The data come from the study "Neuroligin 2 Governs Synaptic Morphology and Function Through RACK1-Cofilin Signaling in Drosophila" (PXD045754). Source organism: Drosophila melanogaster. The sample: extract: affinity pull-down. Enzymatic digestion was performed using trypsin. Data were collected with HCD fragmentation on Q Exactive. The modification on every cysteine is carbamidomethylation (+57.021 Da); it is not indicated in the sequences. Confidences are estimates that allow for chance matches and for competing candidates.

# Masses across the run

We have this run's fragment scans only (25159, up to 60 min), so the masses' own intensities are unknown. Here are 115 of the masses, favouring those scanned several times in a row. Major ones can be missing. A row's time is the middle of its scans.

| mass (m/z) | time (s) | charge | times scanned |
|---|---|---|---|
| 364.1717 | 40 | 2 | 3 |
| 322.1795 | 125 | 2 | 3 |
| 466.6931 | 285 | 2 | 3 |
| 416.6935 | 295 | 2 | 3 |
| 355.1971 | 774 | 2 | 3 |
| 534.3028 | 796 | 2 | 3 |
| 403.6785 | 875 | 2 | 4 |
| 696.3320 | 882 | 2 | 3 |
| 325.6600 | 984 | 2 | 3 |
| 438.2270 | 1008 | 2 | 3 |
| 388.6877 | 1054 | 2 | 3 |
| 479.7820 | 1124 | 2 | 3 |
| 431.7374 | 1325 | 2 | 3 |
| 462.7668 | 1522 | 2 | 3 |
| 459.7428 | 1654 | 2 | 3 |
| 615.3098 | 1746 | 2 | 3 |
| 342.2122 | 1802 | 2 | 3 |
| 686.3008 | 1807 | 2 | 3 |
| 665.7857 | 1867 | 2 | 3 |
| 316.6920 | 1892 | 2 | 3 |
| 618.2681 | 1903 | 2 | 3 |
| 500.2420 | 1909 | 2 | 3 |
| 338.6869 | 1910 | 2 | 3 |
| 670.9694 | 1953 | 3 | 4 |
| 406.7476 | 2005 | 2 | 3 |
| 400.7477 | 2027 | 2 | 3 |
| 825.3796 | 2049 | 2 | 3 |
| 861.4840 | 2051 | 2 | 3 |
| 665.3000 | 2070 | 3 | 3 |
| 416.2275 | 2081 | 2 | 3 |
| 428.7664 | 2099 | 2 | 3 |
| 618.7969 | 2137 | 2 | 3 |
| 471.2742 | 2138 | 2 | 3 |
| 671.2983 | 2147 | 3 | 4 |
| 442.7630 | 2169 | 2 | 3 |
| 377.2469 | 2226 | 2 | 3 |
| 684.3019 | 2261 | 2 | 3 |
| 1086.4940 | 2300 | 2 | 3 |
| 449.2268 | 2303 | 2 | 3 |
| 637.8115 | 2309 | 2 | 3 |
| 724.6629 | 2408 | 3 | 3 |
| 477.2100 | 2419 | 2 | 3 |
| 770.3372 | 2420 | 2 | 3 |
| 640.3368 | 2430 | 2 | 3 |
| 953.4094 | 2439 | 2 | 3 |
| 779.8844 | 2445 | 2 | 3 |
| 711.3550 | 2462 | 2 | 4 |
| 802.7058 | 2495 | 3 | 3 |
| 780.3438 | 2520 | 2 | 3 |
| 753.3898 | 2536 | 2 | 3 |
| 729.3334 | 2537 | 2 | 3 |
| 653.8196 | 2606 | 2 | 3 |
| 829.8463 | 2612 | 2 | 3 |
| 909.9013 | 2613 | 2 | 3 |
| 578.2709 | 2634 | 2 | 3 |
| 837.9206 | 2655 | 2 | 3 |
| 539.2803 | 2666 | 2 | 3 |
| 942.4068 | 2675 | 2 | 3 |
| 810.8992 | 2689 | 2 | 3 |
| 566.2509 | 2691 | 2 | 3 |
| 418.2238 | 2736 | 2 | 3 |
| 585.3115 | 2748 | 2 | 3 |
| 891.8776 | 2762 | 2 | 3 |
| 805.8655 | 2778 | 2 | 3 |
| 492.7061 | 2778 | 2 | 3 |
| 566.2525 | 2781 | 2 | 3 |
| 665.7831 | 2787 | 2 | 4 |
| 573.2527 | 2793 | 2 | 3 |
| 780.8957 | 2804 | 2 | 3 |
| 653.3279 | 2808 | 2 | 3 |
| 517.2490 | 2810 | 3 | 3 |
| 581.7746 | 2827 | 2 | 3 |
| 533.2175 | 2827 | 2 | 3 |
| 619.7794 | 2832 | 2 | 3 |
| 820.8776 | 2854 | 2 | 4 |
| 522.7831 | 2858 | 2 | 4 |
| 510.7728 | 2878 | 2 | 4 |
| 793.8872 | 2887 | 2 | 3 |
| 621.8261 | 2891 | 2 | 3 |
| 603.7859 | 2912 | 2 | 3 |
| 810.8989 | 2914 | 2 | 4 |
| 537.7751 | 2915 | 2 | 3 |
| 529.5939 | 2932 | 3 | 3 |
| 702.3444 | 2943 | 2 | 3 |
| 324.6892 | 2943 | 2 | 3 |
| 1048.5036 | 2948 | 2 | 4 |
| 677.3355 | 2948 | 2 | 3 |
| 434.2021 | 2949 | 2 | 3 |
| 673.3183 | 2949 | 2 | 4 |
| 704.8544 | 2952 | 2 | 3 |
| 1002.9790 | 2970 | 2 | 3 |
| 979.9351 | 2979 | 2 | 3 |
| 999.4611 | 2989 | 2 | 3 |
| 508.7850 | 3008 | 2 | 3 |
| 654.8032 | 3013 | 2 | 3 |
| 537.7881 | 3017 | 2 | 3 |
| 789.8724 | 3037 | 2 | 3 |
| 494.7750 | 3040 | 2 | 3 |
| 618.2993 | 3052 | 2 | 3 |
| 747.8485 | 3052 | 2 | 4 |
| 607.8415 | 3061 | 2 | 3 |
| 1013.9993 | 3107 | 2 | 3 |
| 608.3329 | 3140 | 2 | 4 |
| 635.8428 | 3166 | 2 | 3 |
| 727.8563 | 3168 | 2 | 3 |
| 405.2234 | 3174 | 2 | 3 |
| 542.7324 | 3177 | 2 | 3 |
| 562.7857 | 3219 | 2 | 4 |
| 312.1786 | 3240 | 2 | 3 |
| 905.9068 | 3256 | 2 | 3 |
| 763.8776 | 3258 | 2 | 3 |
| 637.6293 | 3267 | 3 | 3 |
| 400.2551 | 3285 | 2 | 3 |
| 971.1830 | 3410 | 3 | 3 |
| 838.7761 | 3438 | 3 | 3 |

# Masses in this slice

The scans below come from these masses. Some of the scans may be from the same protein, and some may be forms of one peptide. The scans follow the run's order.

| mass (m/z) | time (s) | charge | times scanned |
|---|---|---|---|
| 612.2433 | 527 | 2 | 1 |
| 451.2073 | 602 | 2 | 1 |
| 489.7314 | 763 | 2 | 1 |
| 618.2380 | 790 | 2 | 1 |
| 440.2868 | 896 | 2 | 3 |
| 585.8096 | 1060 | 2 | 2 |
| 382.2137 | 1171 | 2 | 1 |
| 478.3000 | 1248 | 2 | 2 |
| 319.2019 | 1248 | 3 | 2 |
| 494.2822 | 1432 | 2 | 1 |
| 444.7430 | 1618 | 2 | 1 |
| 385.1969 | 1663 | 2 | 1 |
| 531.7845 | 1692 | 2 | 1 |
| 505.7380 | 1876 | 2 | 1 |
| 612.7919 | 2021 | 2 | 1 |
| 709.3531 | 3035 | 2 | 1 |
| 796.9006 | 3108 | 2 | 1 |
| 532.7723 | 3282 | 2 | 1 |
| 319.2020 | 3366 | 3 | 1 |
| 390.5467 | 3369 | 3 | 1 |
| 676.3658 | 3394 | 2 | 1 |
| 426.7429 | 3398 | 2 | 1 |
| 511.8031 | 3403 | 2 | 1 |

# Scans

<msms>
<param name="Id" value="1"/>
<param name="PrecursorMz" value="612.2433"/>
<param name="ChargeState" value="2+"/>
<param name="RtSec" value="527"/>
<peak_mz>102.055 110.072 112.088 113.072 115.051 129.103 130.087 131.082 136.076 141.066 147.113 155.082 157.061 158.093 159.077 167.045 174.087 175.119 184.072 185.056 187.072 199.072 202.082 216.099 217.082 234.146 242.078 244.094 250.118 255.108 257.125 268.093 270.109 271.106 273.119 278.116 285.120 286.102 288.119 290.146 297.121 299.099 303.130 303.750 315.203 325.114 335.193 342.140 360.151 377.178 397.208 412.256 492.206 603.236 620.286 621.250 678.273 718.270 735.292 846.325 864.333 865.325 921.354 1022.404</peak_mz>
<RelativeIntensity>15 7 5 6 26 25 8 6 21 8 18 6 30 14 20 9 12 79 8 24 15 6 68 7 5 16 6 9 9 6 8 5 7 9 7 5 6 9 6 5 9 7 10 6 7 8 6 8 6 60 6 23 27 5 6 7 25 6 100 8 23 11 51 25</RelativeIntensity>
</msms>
Peptide: SNTGEGGEDSDR 0.99
Matched peaks:
| m/z | ion |
|---|---|
| 102.055 | Imm-E |
| 112.088 | Imm-R-NH3 |
| 115.051 | internal GG |
| 131.082 | internal TG-CO |
| 141.066 | internal TG-H2O |
| 158.093 | y1-NH3 |
| 159.077 | internal TG |
| 174.087 | a2 |
| 175.119 | y1 |
| 184.072 | b2-H2O |
| 185.056 | b2-NH3 |
| 187.072 | internal GE |
| 202.082 | b2 |
| 216.099 | internal NT |
| 244.094 | internal GEG |
| 270.109 | internal TGE-H2O |
| 273.119 | y2-NH3 |
| 285.120 | b3-H2O |
| 286.102 | b3-NH3 |
| 288.119 | internal TGE |
| 290.146 | y2 |
| 303.130 | b3 |
| 342.140 | b4-H2O |
| 360.151 | b4 |
| 377.178 | y3 |
| 492.206 | y4 |
| 603.236 | b7 |
| 621.250 | y5 |
| 678.273 | y6 |
| 718.270 | y7-NH3 |
| 735.292 | y7 |
| 846.325 | y8-H2O |
| 864.333 | y8 |
| 921.354 | y9 |
| 1022.404 | y10 |

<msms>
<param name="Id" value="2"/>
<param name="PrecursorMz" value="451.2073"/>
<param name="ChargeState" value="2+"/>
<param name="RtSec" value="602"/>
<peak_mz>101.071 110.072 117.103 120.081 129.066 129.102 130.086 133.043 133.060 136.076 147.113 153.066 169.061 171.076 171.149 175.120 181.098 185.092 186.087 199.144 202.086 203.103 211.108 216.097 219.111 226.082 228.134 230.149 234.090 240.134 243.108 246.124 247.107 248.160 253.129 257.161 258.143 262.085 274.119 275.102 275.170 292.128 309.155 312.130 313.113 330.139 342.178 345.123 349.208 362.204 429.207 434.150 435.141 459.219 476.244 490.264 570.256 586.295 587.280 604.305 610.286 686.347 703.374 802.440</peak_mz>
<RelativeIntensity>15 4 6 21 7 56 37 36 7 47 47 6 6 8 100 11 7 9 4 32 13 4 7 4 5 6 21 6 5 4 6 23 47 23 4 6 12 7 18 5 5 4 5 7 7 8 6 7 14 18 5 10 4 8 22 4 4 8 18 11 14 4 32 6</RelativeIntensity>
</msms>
Peptide: QYCTTTK 0.90
Matched peaks:
| m/z | ion |
|---|---|
| 101.071 | a1 |
| 129.102 | y1-H2O |
| 130.086 | y1-NH3 |
| 133.043 | Imm-C(cam) |
| 136.076 | Imm-Y |
| 147.113 | y1 |
| 230.149 | y2-H2O |
| 248.160 | y2 |
| 274.119 | b2-H2O |
| 275.102 | b2-NH3 |
| 292.128 | b2 |
| 349.208 | y3 |
| 434.150 | b3-H2O |
| 610.286 | y5 |
Probable co-eluting peptide: VVVQNSQK, 2+, precursor 451.26. Ions: b2 199.144, y2 275.170, y3 362.204, y4 476.244, y5 604.305, y6 703.374, y7 802.440

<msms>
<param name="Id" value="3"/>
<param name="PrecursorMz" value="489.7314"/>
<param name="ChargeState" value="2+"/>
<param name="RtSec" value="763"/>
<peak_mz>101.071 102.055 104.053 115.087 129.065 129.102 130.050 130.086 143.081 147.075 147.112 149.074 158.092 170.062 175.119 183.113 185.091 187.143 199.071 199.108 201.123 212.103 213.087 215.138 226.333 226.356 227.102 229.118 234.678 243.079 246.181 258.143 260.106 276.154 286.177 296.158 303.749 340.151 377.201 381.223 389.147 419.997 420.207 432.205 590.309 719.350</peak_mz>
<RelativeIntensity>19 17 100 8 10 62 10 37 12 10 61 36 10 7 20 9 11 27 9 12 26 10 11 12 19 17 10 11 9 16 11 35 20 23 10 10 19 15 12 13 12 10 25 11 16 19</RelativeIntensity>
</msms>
Peptide: MQEVAGSEK 0.98
Matched peaks:
| m/z | ion |
|---|---|
| 101.071 | Imm-Q |
| 102.055 | Imm-E |
| 104.053 | Imm-M |
| 129.065 | internal AG |
| 129.102 | y1-H2O |
| 130.086 | y1-NH3 |
| 147.112 | y1 |
| 201.123 | internal EV-CO |
| 229.118 | internal EV |
| 243.079 | b2-NH3 |
| 258.143 | y2-H2O |
| 260.106 | b2 |
| 276.154 | y2 |
| 389.147 | b3 |
| 420.207 | y4 |
| 590.309 | y6 |
| 719.350 | y7 |

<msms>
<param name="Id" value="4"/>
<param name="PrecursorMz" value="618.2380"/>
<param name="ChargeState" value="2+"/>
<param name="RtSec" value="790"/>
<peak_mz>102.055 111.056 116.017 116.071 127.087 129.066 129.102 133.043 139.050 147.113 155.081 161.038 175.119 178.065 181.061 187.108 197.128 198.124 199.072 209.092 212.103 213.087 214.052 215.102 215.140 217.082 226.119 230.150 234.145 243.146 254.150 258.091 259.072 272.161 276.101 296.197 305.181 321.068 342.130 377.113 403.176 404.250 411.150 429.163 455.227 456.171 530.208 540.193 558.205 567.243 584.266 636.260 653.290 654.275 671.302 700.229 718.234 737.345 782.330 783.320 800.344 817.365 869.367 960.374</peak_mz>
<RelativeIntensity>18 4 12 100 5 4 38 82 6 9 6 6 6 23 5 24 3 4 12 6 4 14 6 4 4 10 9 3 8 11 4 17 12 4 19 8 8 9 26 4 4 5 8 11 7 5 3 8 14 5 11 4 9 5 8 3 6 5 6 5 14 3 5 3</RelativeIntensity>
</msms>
Peptide: KNPDESECCP 0.99
Matched peaks:
| m/z | ion |
|---|---|
| 102.055 | Imm-E |
| 116.071 | y1 |
| 133.043 | Imm-C(cam) |
| 226.119 | b2-NH3 |
| 243.146 | b2 |
| 258.091 | y2-H2O |
| 276.101 | y2 |
| 342.130 | internal PDE |
| 377.113 | internal SEC |
| 429.163 | internal PDES |
| 455.227 | b4 |
| 456.171 | internal NPDE |
| 558.205 | internal PDESE |
| 567.243 | b5-NH3 |
| 584.266 | b5 |
| 653.290 | b6-H2O |
| 654.275 | b6-NH3 |
| 671.302 | b6 |
| 718.234 | internal PDESEC |
| 782.330 | b7-H2O |
| 783.320 | b7-NH3 |
| 800.344 | b7 |
| 960.374 | b8 |

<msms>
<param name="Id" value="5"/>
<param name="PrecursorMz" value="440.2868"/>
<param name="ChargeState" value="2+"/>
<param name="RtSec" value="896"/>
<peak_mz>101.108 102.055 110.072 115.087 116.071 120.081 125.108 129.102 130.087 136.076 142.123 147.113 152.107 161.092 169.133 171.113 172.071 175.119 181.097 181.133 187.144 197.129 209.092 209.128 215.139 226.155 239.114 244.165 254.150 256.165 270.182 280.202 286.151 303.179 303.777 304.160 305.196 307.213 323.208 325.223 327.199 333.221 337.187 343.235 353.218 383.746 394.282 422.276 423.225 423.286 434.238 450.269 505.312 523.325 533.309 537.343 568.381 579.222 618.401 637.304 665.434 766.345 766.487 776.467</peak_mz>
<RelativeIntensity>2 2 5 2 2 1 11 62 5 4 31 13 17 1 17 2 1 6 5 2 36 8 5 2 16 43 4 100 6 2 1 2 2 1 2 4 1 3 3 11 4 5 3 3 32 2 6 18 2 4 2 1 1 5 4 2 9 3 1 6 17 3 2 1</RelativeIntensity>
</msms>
Peptide: LTPKPVPK 0.99
Matched peaks:
| m/z | ion |
|---|---|
| 101.108 | Imm-K |
| 129.102 | y1-H2O |
| 130.087 | y1-NH3 |
| 147.113 | y1 |
| 187.144 | a2 |
| 197.129 | b2-H2O |
| 215.139 | b2 |
| 226.155 | y2-H2O |
| 244.165 | y2 |
| 323.208 | internal PKP |
| 325.223 | y3-H2O |
| 333.221 | y6^2 |
| 343.235 | y3 |
| 383.746 | y7^2 |
| 422.276 | b4-H2O |
| 537.343 | b5 |
| 568.381 | y5 |
| 618.401 | b6-H2O |
| 665.434 | y6 |
| 766.487 | y7 |

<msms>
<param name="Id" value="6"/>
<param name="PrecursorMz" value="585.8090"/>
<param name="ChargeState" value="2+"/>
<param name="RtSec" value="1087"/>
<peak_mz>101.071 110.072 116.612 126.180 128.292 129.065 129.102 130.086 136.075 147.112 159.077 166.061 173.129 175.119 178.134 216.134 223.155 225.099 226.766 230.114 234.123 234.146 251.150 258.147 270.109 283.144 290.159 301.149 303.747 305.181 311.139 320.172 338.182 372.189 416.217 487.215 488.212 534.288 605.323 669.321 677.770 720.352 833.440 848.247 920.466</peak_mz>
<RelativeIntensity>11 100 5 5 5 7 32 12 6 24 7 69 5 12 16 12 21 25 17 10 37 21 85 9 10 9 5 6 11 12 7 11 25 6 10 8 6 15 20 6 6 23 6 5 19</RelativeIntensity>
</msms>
Peptide: IHSIN[Deamidated]ATQASK 0.99
Matched peaks:
| m/z | ion |
|---|---|
| 101.071 | Imm-Q |
| 110.072 | Imm-H |
| 129.102 | y1-H2O |
| 130.086 | y1-NH3 |
| 147.112 | y1 |
| 159.077 | internal AS |
| 216.134 | y2-H2O |
| 223.155 | a2 |
| 225.099 | internal HS |
| 230.114 | internal TQ |
| 234.146 | y2 |
| 251.150 | b2 |
| 301.149 | internal ATQ |
| 305.181 | y3 |
| 320.172 | b3-H2O |
| 338.182 | b3 |
| 372.189 | internal ATQA |
| 416.217 | y4-NH3 |
| 534.288 | y5 |
| 605.323 | y6 |
| 720.352 | y7 |
| 833.440 | y8 |
| 920.466 | y9 |

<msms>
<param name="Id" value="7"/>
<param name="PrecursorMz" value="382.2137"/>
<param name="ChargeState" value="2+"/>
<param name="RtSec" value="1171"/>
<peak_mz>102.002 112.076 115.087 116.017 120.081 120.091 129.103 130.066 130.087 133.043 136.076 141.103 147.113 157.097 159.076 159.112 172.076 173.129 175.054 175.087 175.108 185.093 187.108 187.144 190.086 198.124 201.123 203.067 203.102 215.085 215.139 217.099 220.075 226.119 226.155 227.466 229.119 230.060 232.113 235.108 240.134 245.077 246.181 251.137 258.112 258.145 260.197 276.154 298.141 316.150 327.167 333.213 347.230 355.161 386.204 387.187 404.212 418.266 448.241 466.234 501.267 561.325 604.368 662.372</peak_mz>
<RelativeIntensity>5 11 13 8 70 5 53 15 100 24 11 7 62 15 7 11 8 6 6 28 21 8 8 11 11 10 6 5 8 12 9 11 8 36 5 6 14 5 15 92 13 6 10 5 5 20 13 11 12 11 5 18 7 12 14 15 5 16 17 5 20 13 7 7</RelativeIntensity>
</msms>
Peptide: TTLDSVK 0.99
Matched peaks:
| m/z | ion |
|---|---|
| 129.103 | y1-H2O |
| 130.087 | y1-NH3 |
| 147.113 | y1 |
| 175.108 | a2 |
| 185.093 | b2-H2O |
| 203.102 | b2 |
| 246.181 | y2 |
| 298.141 | internal LDS-H2O |
| 316.150 | internal LDS |
| 333.213 | y3 |
| 448.241 | y4 |
| 561.325 | y5 |
| 662.372 | y6 |

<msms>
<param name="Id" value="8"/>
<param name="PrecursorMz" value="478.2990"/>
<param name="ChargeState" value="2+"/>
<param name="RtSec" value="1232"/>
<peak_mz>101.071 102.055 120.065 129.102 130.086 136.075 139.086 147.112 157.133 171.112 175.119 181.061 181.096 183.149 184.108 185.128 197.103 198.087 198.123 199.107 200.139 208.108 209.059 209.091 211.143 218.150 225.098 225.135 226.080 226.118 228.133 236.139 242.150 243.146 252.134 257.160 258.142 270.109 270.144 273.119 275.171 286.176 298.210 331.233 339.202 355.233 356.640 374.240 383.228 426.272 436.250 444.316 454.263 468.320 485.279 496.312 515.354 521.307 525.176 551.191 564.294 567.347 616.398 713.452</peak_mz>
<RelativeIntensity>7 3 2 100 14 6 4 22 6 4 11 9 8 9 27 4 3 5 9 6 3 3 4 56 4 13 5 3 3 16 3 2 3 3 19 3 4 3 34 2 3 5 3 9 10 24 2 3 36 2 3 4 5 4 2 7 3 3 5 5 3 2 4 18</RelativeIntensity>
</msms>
Peptide: NKPTAIIAK 0.99
Matched peaks:
| m/z | ion |
|---|---|
| 129.102 | y1-H2O |
| 130.086 | y1-NH3 |
| 147.112 | y1 |
| 200.139 | y2-H2O |
| 218.150 | y2 |
| 225.135 | b2-H2O |
| 226.118 | b2-NH3 |
| 243.146 | b2 |
| 331.233 | y3 |
| 444.316 | y4 |
| 515.354 | y5 |
| 616.398 | y6 |
| 713.452 | y7 |

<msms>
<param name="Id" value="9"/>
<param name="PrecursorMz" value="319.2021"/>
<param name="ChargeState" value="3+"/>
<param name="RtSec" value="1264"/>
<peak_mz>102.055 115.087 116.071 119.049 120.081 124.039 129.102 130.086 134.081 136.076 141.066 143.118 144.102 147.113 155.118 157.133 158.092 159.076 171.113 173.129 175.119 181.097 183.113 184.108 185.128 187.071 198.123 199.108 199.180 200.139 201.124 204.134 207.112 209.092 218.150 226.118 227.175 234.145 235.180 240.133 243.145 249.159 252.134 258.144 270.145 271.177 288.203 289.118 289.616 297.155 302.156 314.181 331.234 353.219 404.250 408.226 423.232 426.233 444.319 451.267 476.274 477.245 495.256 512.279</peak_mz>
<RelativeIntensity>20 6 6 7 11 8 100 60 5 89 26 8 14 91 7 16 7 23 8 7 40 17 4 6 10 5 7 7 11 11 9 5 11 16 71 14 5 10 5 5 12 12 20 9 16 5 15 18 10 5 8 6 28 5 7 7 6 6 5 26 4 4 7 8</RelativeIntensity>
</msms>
Same neutral mass as scan 8, in a different charge state. Shared peaks include scan 8's b2, y1, y2, y3 and y4.
Peptide: NKPTAIIAK 0.99
Matched peaks:
| m/z | ion |
|---|---|
| 129.102 | y1-H2O |
| 130.086 | y1-NH3 |
| 147.113 | y1 |
| 200.139 | y2-H2O |
| 201.124 | y2-NH3 |
| 218.150 | y2 |
| 226.118 | b2-NH3 |
| 243.145 | b2 |
| 252.134 | internal PTA-H2O |
| 270.145 | internal PTA |
| 331.234 | y3 |
| 423.232 | b4-H2O |
| 444.319 | y4 |
| 495.256 | b5-NH3 |
| 512.279 | b5 |

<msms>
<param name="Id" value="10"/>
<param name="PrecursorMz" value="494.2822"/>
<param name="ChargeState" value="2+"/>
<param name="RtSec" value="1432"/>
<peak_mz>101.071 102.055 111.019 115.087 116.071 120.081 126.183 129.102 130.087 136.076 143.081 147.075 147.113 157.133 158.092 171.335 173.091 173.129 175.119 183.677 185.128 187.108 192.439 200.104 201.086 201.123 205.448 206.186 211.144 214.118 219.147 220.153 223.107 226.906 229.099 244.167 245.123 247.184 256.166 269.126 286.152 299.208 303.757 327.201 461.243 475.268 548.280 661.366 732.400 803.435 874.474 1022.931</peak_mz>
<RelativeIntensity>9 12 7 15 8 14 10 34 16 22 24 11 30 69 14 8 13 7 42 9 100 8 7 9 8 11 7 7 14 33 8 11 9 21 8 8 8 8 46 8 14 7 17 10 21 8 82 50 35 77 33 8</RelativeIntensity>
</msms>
Peptide: IAAALSSAQR 0.99
Matched peaks:
| m/z | ion |
|---|---|
| 101.071 | Imm-Q |
| 115.087 | internal AA-CO |
| 143.081 | internal AA |
| 157.133 | a2 |
| 158.092 | y1-NH3 |
| 173.129 | internal LS-CO |
| 175.119 | y1 |
| 185.128 | b2 |
| 200.104 | internal AQ |
| 201.123 | internal LS |
| 214.118 | internal AAA |
| 256.166 | b3 |
| 286.152 | y2-NH3 |
| 299.208 | a4 |
| 327.201 | b4 |
| 461.243 | y4 |
| 548.280 | y5 |
| 661.366 | y6 |
| 732.400 | y7 |
| 803.435 | y8 |
| 874.474 | y9 |

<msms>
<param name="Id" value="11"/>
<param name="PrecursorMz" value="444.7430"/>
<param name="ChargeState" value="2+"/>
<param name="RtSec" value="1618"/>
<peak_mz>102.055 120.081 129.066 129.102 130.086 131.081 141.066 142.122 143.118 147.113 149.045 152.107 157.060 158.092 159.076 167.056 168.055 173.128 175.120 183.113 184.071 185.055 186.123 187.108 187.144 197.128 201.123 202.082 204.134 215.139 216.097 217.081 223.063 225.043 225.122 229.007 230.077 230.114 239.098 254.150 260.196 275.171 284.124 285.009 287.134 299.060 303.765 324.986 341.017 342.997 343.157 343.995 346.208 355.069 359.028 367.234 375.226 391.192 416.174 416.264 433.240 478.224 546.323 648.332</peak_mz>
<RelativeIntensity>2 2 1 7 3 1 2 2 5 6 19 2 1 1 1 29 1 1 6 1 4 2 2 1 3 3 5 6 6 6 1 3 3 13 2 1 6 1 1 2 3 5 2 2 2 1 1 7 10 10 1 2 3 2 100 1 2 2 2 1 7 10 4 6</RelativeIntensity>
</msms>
Peptide: NDIISAAGK 0.90
Matched peaks:
| m/z | ion |
|---|---|
| 129.102 | y1-H2O |
| 130.086 | y1-NH3 |
| 147.113 | y1 |
| 186.123 | y2-H2O |
| 187.108 | y2-NH3 |
| 202.082 | a2 |
| 204.134 | y2 |
| 230.077 | b2 |
| 275.171 | y3 |
| 343.157 | b3 |
| 346.208 | y4 |
| 433.240 | y5 |
| 546.323 | y6 |

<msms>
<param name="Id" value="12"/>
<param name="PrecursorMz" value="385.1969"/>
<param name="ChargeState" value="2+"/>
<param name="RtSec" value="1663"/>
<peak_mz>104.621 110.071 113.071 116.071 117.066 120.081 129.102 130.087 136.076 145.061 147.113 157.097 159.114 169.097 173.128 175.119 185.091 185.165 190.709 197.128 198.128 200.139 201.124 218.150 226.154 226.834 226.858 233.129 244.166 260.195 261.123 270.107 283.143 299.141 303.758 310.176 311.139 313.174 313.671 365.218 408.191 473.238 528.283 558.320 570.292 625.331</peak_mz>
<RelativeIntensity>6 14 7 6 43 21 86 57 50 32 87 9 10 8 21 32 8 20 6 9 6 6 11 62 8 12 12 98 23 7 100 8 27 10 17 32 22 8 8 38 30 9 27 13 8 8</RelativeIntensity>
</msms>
Peptide: GSPYFAK 0.98
Matched peaks:
| m/z | ion |
|---|---|
| 117.066 | a2 |
| 120.081 | Imm-F |
| 129.102 | y1-H2O |
| 130.087 | y1-NH3 |
| 136.076 | Imm-Y |
| 145.061 | b2 |
| 147.113 | y1 |
| 200.139 | y2-H2O |
| 201.124 | y2-NH3 |
| 218.150 | y2 |
| 313.174 | y5^2 |
| 365.218 | y3 |
| 408.191 | internal PYF |
| 528.283 | y4 |
| 625.331 | y5 |

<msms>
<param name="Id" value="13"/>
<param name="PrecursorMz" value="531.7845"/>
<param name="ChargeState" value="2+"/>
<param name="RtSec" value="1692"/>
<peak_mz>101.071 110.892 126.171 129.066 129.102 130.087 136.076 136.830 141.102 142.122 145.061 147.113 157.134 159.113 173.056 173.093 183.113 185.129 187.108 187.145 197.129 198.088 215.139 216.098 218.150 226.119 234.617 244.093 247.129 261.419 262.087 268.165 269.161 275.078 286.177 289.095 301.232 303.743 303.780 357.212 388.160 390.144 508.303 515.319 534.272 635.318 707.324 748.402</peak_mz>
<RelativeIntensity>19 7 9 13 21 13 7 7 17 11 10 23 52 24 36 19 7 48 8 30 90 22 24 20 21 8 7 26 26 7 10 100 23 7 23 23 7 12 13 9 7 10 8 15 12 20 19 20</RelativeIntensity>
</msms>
Peptide: AGSVLTCQVK 0.99
Matched peaks:
| m/z | ion |
|---|---|
| 101.071 | a2 |
| 129.066 | b2 |
| 129.102 | y1-H2O |
| 130.087 | y1-NH3 |
| 147.113 | y1 |
| 198.088 | b3-H2O |
| 216.098 | b3 |
| 357.212 | y3-NH3 |
| 534.272 | y4 |
| 635.318 | y5 |
| 748.402 | y6 |

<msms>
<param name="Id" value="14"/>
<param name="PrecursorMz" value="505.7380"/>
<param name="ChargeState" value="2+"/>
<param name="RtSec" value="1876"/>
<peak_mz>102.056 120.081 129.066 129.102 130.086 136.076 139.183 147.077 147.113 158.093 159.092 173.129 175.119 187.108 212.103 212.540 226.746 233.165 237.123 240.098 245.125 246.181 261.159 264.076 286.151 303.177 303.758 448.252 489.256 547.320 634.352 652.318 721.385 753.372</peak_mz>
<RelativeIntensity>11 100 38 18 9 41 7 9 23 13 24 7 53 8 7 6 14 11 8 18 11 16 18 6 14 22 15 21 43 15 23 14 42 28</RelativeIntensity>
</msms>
Peptide: EQTYWQR 0.95
Matched peaks:
| m/z | ion |
|---|---|
| 102.056 | a1 |
| 136.076 | Imm-Y |
| 158.093 | y1-NH3 |
| 159.092 | Imm-W |
| 175.119 | y1 |
| 240.098 | b2-H2O |
| 286.151 | y2-NH3 |
| 303.177 | y2 |
| 489.256 | y3 |
| 652.318 | y4 |
| 753.372 | y5 |

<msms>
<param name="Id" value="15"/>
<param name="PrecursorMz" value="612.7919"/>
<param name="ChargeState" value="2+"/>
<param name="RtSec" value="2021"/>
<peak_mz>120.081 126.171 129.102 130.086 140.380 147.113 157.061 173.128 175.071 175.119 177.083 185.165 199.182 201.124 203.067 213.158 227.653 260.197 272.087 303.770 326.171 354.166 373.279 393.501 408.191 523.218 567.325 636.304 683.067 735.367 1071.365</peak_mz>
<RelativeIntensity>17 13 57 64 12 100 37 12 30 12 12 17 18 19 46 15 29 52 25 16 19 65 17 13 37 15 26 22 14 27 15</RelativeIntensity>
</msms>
Peptide: SDSSLVLDCTK 0.98
Matched peaks:
| m/z | ion |
|---|---|
| 129.102 | y1-H2O |
| 130.086 | y1-NH3 |
| 147.113 | y1 |
| 173.128 | internal SL-CO |
| 175.071 | a2 |
| 185.165 | internal LV-CO |
| 201.124 | internal SL |
| 203.067 | b2 |
| 213.158 | internal LV |
| 272.087 | b3-H2O |
| 408.191 | y3 |
| 523.218 | y4 |
| 636.304 | y5 |
| 735.367 | y6 |

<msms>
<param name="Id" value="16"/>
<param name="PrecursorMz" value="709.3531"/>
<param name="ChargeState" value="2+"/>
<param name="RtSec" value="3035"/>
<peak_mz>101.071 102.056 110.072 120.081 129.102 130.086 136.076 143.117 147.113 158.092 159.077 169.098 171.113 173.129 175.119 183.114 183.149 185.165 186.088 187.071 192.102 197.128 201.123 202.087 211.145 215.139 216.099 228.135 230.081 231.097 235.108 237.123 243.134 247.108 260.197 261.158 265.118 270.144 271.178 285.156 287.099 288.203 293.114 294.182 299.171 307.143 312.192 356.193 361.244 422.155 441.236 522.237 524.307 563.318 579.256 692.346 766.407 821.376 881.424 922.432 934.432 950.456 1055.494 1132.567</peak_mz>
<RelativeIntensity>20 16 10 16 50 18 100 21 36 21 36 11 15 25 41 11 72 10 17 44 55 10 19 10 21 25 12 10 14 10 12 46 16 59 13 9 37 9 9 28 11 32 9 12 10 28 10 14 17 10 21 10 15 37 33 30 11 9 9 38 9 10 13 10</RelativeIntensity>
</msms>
Peptide: DAVPITEIGSQCK 0.99
Matched peaks:
| m/z | ion |
|---|---|
| 101.071 | Imm-Q |
| 102.056 | Imm-E |
| 129.102 | y1-H2O |
| 130.086 | y1-NH3 |
| 147.113 | y1 |
| 159.077 | a2 |
| 187.071 | b2 |
| 294.182 | internal PIT-H2O |
| 307.143 | y2 |
| 312.192 | internal PIT |
| 441.236 | internal PITE |
| 522.237 | y4 |
| 579.256 | y5 |
| 692.346 | y6 |
| 821.376 | y7 |
| 922.432 | y8 |
| 1132.567 | y10 |

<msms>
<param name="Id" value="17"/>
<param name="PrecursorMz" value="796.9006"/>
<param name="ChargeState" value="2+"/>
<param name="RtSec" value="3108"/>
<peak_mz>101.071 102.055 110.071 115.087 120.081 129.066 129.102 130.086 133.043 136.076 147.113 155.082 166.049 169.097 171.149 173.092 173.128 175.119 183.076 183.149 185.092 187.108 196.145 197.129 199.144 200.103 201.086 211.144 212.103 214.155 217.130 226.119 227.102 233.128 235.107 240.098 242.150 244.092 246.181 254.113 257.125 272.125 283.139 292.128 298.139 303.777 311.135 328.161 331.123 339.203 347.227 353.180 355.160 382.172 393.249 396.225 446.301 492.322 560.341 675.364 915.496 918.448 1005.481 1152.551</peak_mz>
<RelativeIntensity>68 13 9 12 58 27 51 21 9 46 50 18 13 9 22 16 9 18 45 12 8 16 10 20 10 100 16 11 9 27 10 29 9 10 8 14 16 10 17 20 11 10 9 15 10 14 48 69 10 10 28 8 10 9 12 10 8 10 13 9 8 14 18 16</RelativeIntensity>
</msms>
Peptide: AQQIFSGADDNVTVK 0.99
Matched peaks:
| m/z | ion |
|---|---|
| 101.071 | Imm-Q |
| 120.081 | Imm-F |
| 129.066 | internal GA |
| 129.102 | y1-H2O |
| 130.086 | y1-NH3 |
| 147.113 | y1 |
| 183.076 | b2-NH3 |
| 200.103 | b2 |
| 214.155 | internal QI-CO |
| 235.107 | internal FS |
| 242.150 | internal QI |
| 244.092 | internal GAD |
| 246.181 | y2 |
| 257.125 | internal QQ |
| 292.128 | internal FSG |
| 311.135 | b3-NH3 |
| 328.161 | b3 |
| 331.123 | internal SGAD |
| 347.227 | y3 |
| 446.301 | y4 |
| 560.341 | y5 |
| 675.364 | y6 |
| 1005.481 | y10 |
| 1152.551 | y11 |

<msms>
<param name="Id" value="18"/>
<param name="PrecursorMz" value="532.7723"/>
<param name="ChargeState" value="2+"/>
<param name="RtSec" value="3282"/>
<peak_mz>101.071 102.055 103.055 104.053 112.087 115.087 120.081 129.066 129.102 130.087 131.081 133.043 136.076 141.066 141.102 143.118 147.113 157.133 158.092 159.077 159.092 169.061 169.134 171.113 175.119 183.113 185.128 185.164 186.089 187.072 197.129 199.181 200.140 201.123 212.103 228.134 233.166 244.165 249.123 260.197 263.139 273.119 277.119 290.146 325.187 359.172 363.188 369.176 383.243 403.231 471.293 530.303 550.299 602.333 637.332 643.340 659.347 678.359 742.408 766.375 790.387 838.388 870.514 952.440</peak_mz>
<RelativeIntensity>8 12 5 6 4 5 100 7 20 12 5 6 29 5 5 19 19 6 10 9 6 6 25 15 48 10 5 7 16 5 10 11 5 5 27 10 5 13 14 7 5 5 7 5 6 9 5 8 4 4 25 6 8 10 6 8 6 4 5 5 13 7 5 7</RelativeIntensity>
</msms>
Peptide: GQLEFVTDR 0.75; else none of these 0.25
Matched peaks:
| m/z | ion |
|---|---|
| 101.071 | Imm-Q |
| 102.055 | Imm-E |
| 112.087 | Imm-R-NH3 |
| 120.081 | Imm-F |
| 158.092 | a2 |
| 169.061 | b2-NH3 |
| 175.119 | y1 |
| 186.089 | b2 |
| 273.119 | y2-NH3 |
| 290.146 | y2 |
| 637.332 | y5 |
| 766.375 | y6 |

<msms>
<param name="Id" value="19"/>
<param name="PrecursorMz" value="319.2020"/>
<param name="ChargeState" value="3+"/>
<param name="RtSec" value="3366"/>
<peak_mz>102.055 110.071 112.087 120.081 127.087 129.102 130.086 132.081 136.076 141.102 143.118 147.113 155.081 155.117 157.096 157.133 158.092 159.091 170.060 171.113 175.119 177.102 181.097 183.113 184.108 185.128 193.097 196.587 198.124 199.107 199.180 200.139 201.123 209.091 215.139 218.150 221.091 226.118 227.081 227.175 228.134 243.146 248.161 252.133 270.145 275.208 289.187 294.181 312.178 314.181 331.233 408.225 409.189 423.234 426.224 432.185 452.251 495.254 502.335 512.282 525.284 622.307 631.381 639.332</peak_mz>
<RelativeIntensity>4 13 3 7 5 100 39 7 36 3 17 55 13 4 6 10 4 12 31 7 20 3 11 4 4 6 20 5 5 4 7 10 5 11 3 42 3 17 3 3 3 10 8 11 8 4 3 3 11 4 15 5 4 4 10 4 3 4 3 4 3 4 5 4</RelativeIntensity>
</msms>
Same precursor as scan 9, but 35 min later. Recurring here: that scan's b2, b5, y1, y2 and y3.
Peptide: NKPTAIIAK 0.99
Matched peaks:
| m/z | ion |
|---|---|
| 129.102 | y1-H2O |
| 130.086 | y1-NH3 |
| 147.113 | y1 |
| 200.139 | y2-H2O |
| 201.123 | y2-NH3 |
| 218.150 | y2 |
| 226.118 | b2-NH3 |
| 243.146 | b2 |
| 252.133 | internal PTA-H2O |
| 270.145 | internal PTA |
| 331.233 | y3 |
| 423.234 | b4-H2O |
| 495.254 | b5-NH3 |
| 512.282 | b5 |

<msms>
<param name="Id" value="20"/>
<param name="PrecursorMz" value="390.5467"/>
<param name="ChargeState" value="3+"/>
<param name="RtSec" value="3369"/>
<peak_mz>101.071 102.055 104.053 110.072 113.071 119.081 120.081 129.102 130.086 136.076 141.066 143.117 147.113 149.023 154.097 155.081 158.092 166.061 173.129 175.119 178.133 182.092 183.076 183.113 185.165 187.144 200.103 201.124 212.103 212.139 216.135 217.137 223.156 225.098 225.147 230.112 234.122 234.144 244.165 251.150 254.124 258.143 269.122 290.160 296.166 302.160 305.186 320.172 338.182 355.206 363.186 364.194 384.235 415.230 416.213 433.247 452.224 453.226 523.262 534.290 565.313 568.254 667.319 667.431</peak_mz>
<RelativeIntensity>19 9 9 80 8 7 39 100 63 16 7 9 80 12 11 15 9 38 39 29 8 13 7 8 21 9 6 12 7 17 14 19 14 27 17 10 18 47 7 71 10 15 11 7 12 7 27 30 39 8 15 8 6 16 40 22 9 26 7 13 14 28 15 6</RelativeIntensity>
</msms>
Compared with scan 6, the neutral mass is about 0.99 Da lighter. The peaks in common include scan 6's b2, b3, y1, y2, y3 and y5.
Peptide: IHSINATQASK 0.99
Matched peaks:
| m/z | ion |
|---|---|
| 101.071 | Imm-Q |
| 110.072 | Imm-H |
| 129.102 | y1-H2O |
| 130.086 | y1-NH3 |
| 147.113 | y1 |
| 173.129 | internal SI-CO |
| 183.113 | internal SI-H2O |
| 200.103 | internal QA |
| 201.124 | internal SI |
| 212.103 | internal TQ-H2O |
| 216.135 | y2-H2O |
| 223.156 | a2 |
| 225.098 | internal HS |
| 230.112 | internal TQ |
| 234.144 | y2 |
| 251.150 | b2 |
| 305.186 | y3 |
| 320.172 | b3-H2O |
| 338.182 | b3 |
| 415.230 | y4-H2O |
| 416.213 | y4-NH3 |
| 433.247 | y4 |
| 452.224 | internal HSIN |
| 534.290 | y5 |
| 565.313 | b5 |

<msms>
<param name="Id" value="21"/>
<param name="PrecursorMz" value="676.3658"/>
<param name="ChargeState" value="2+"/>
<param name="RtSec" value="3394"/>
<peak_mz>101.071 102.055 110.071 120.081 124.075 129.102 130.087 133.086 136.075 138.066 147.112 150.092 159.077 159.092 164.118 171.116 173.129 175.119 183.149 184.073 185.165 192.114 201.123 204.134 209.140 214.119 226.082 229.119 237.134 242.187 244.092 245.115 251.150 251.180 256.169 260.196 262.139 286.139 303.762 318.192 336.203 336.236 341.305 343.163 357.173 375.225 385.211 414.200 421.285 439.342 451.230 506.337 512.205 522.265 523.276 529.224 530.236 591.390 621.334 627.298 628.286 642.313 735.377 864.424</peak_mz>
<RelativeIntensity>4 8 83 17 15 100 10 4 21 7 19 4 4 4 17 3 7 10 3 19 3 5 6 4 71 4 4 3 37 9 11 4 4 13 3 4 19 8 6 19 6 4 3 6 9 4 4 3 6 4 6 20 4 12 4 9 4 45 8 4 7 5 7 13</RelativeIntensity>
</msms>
Peptide: HVVN[Deamidated]AVNEILKD 0.99
Matched peaks:
| m/z | ion |
|---|---|
| 102.055 | Imm-E |
| 110.071 | Imm-H |
| 209.140 | a2 |
| 237.134 | b2 |
| 245.115 | y2-NH3 |
| 262.139 | y2 |
| 286.139 | internal VN[Deamidated]A |
| 318.192 | b3-H2O |
| 336.203 | b3 |
| 343.163 | internal VNE |
| 375.225 | y3 |
| 414.200 | internal AVNE |
| 451.230 | b4 |
| 522.265 | b5 |
| 621.334 | b6 |
| 735.377 | b7 |
| 864.424 | b8 |

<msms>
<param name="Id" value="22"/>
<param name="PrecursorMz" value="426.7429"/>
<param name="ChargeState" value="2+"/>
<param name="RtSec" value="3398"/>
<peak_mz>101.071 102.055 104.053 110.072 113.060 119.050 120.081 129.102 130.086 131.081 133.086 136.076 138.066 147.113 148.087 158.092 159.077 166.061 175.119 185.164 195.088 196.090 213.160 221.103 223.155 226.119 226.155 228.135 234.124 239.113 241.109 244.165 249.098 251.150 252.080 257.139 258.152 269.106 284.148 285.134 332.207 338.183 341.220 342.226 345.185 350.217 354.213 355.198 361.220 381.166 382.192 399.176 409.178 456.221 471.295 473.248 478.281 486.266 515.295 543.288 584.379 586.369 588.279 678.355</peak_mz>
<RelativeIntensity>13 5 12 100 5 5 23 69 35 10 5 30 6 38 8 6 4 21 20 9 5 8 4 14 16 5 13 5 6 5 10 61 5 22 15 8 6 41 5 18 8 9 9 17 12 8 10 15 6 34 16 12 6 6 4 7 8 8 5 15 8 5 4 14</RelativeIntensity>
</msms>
Peptide: MHLVQPK 0.99
Matched peaks:
| m/z | ion |
|---|---|
| 101.071 | Imm-Q |
| 104.053 | Imm-M |
| 110.072 | Imm-H |
| 129.102 | y1-H2O |
| 130.086 | y1-NH3 |
| 147.113 | y1 |
| 226.155 | y2-H2O |
| 241.109 | a2 |
| 244.165 | y2 |
| 269.106 | b2 |
| 341.220 | internal LVQ |
| 350.217 | internal HLV |
| 354.213 | y3-H2O |
| 355.198 | y3-NH3 |
| 361.220 | y6^2 |
| 382.192 | b3 |
| 471.295 | y4 |
| 584.379 | y5 |

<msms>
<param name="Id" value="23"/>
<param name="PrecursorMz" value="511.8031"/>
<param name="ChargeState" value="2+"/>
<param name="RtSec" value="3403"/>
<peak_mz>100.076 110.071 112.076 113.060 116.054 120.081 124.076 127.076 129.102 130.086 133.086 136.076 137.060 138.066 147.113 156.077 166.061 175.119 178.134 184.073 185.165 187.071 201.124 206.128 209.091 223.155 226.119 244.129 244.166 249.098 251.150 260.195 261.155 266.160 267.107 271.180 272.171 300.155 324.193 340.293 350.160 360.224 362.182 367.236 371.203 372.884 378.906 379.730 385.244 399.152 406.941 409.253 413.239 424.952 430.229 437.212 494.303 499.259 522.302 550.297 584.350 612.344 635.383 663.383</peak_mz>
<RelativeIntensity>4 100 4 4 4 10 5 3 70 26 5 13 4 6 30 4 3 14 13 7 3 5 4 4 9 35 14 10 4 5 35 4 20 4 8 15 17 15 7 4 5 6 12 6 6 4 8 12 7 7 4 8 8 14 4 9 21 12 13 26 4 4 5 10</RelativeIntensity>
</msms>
Peptide: HLEGLIVNK 0.99
Matched peaks:
| m/z | ion |
|---|---|
| 110.071 | Imm-H |
| 129.102 | y1-H2O |
| 130.086 | y1-NH3 |
| 147.113 | y1 |
| 187.071 | internal EG |
| 223.155 | a2 |
| 244.129 | y2-NH3 |
| 251.150 | b2 |
| 261.155 | y2 |
| 300.155 | internal LEG |
| 360.224 | y3 |
| 362.182 | b3-H2O |
| 413.239 | internal LEGL |
| 437.212 | b4 |
| 522.302 | a5 |
| 550.297 | b5 |
| 635.383 | a6 |
| 663.383 | b6 |

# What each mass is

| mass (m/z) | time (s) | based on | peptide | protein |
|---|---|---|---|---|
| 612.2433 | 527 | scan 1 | SNTGEGGEDSDR | Glts |
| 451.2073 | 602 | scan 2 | QYCTTTK | Glts |
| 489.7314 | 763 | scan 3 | MQEVAGSEK | Glts |
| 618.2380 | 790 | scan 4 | KNPDESECCP | Ctr1B |
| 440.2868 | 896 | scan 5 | LTPKPVPK | Tkt |
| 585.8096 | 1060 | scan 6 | IHSIN[Deamidated]ATQASK | Tkt |
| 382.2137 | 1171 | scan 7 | TTLDSVK | Glts |
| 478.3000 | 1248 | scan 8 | NKPTAIIAK | Tkt |
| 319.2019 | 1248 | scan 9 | NKPTAIIAK | Tkt |
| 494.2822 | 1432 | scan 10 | IAAALSSAQR | Junctophilin (Q966S5) |
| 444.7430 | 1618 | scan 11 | NDIISAAGK | Glts |
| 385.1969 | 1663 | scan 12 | GSPYFAK | cher |
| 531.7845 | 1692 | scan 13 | AGSVLTCQVK | cher |
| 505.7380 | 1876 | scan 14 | EQTYWQR | Ctr1B |
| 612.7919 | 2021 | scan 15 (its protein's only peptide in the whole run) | SDSSLVLDCTK | CG9338 (rests on one peptide) |
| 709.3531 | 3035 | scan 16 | DAVPITEIGSQCK | cher |
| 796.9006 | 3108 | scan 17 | AQQIFSGADDNVTVK | Glts |
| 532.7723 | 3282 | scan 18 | GQLEFVTDR (uncertain) | Glts, if the peptide is right |
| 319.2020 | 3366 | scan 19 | NKPTAIIAK | Tkt |
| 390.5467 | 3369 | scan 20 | IHSINATQASK | Tkt |
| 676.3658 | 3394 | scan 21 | HVVN[Deamidated]AVNEILKD | Tkt |
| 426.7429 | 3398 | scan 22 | MHLVQPK | Rpn10 |
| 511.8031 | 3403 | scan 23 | HLEGLIVNK | Tkt |

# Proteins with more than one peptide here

- Scans 1, 2, 3, 7, 11 and 17: 6 peptides of Glutamate synthase [NADH] (Glts, M9NFH8). These scans cover residues 916-922, 983-994, 1323-1337, 1897-1905, 1976-1982 and 2011-2019 of its 2115 residues. Scan 18 may belong here too.
- Scans 4 and 14: 2 peptides of Copper transport protein (Ctr1B, Q9VHS6). These scans cover residues 105-111 and 165-174 of its 174 residues.
- Scans 5, 6, 8, 9, 19, 20, 21 and 23: 5 peptides of transketolase (Tkt, Q9VHN7). These scans cover residues 23-33, 235-243, 274-282, 286-293 and 615-626 of its 626 residues.
- Scans 12, 13 and 16: 3 peptides of Filamin-A (cher, Q9VEN1). These scans cover residues 1097-1106, 1508-1514 and 1715-1727 of its 2210 residues.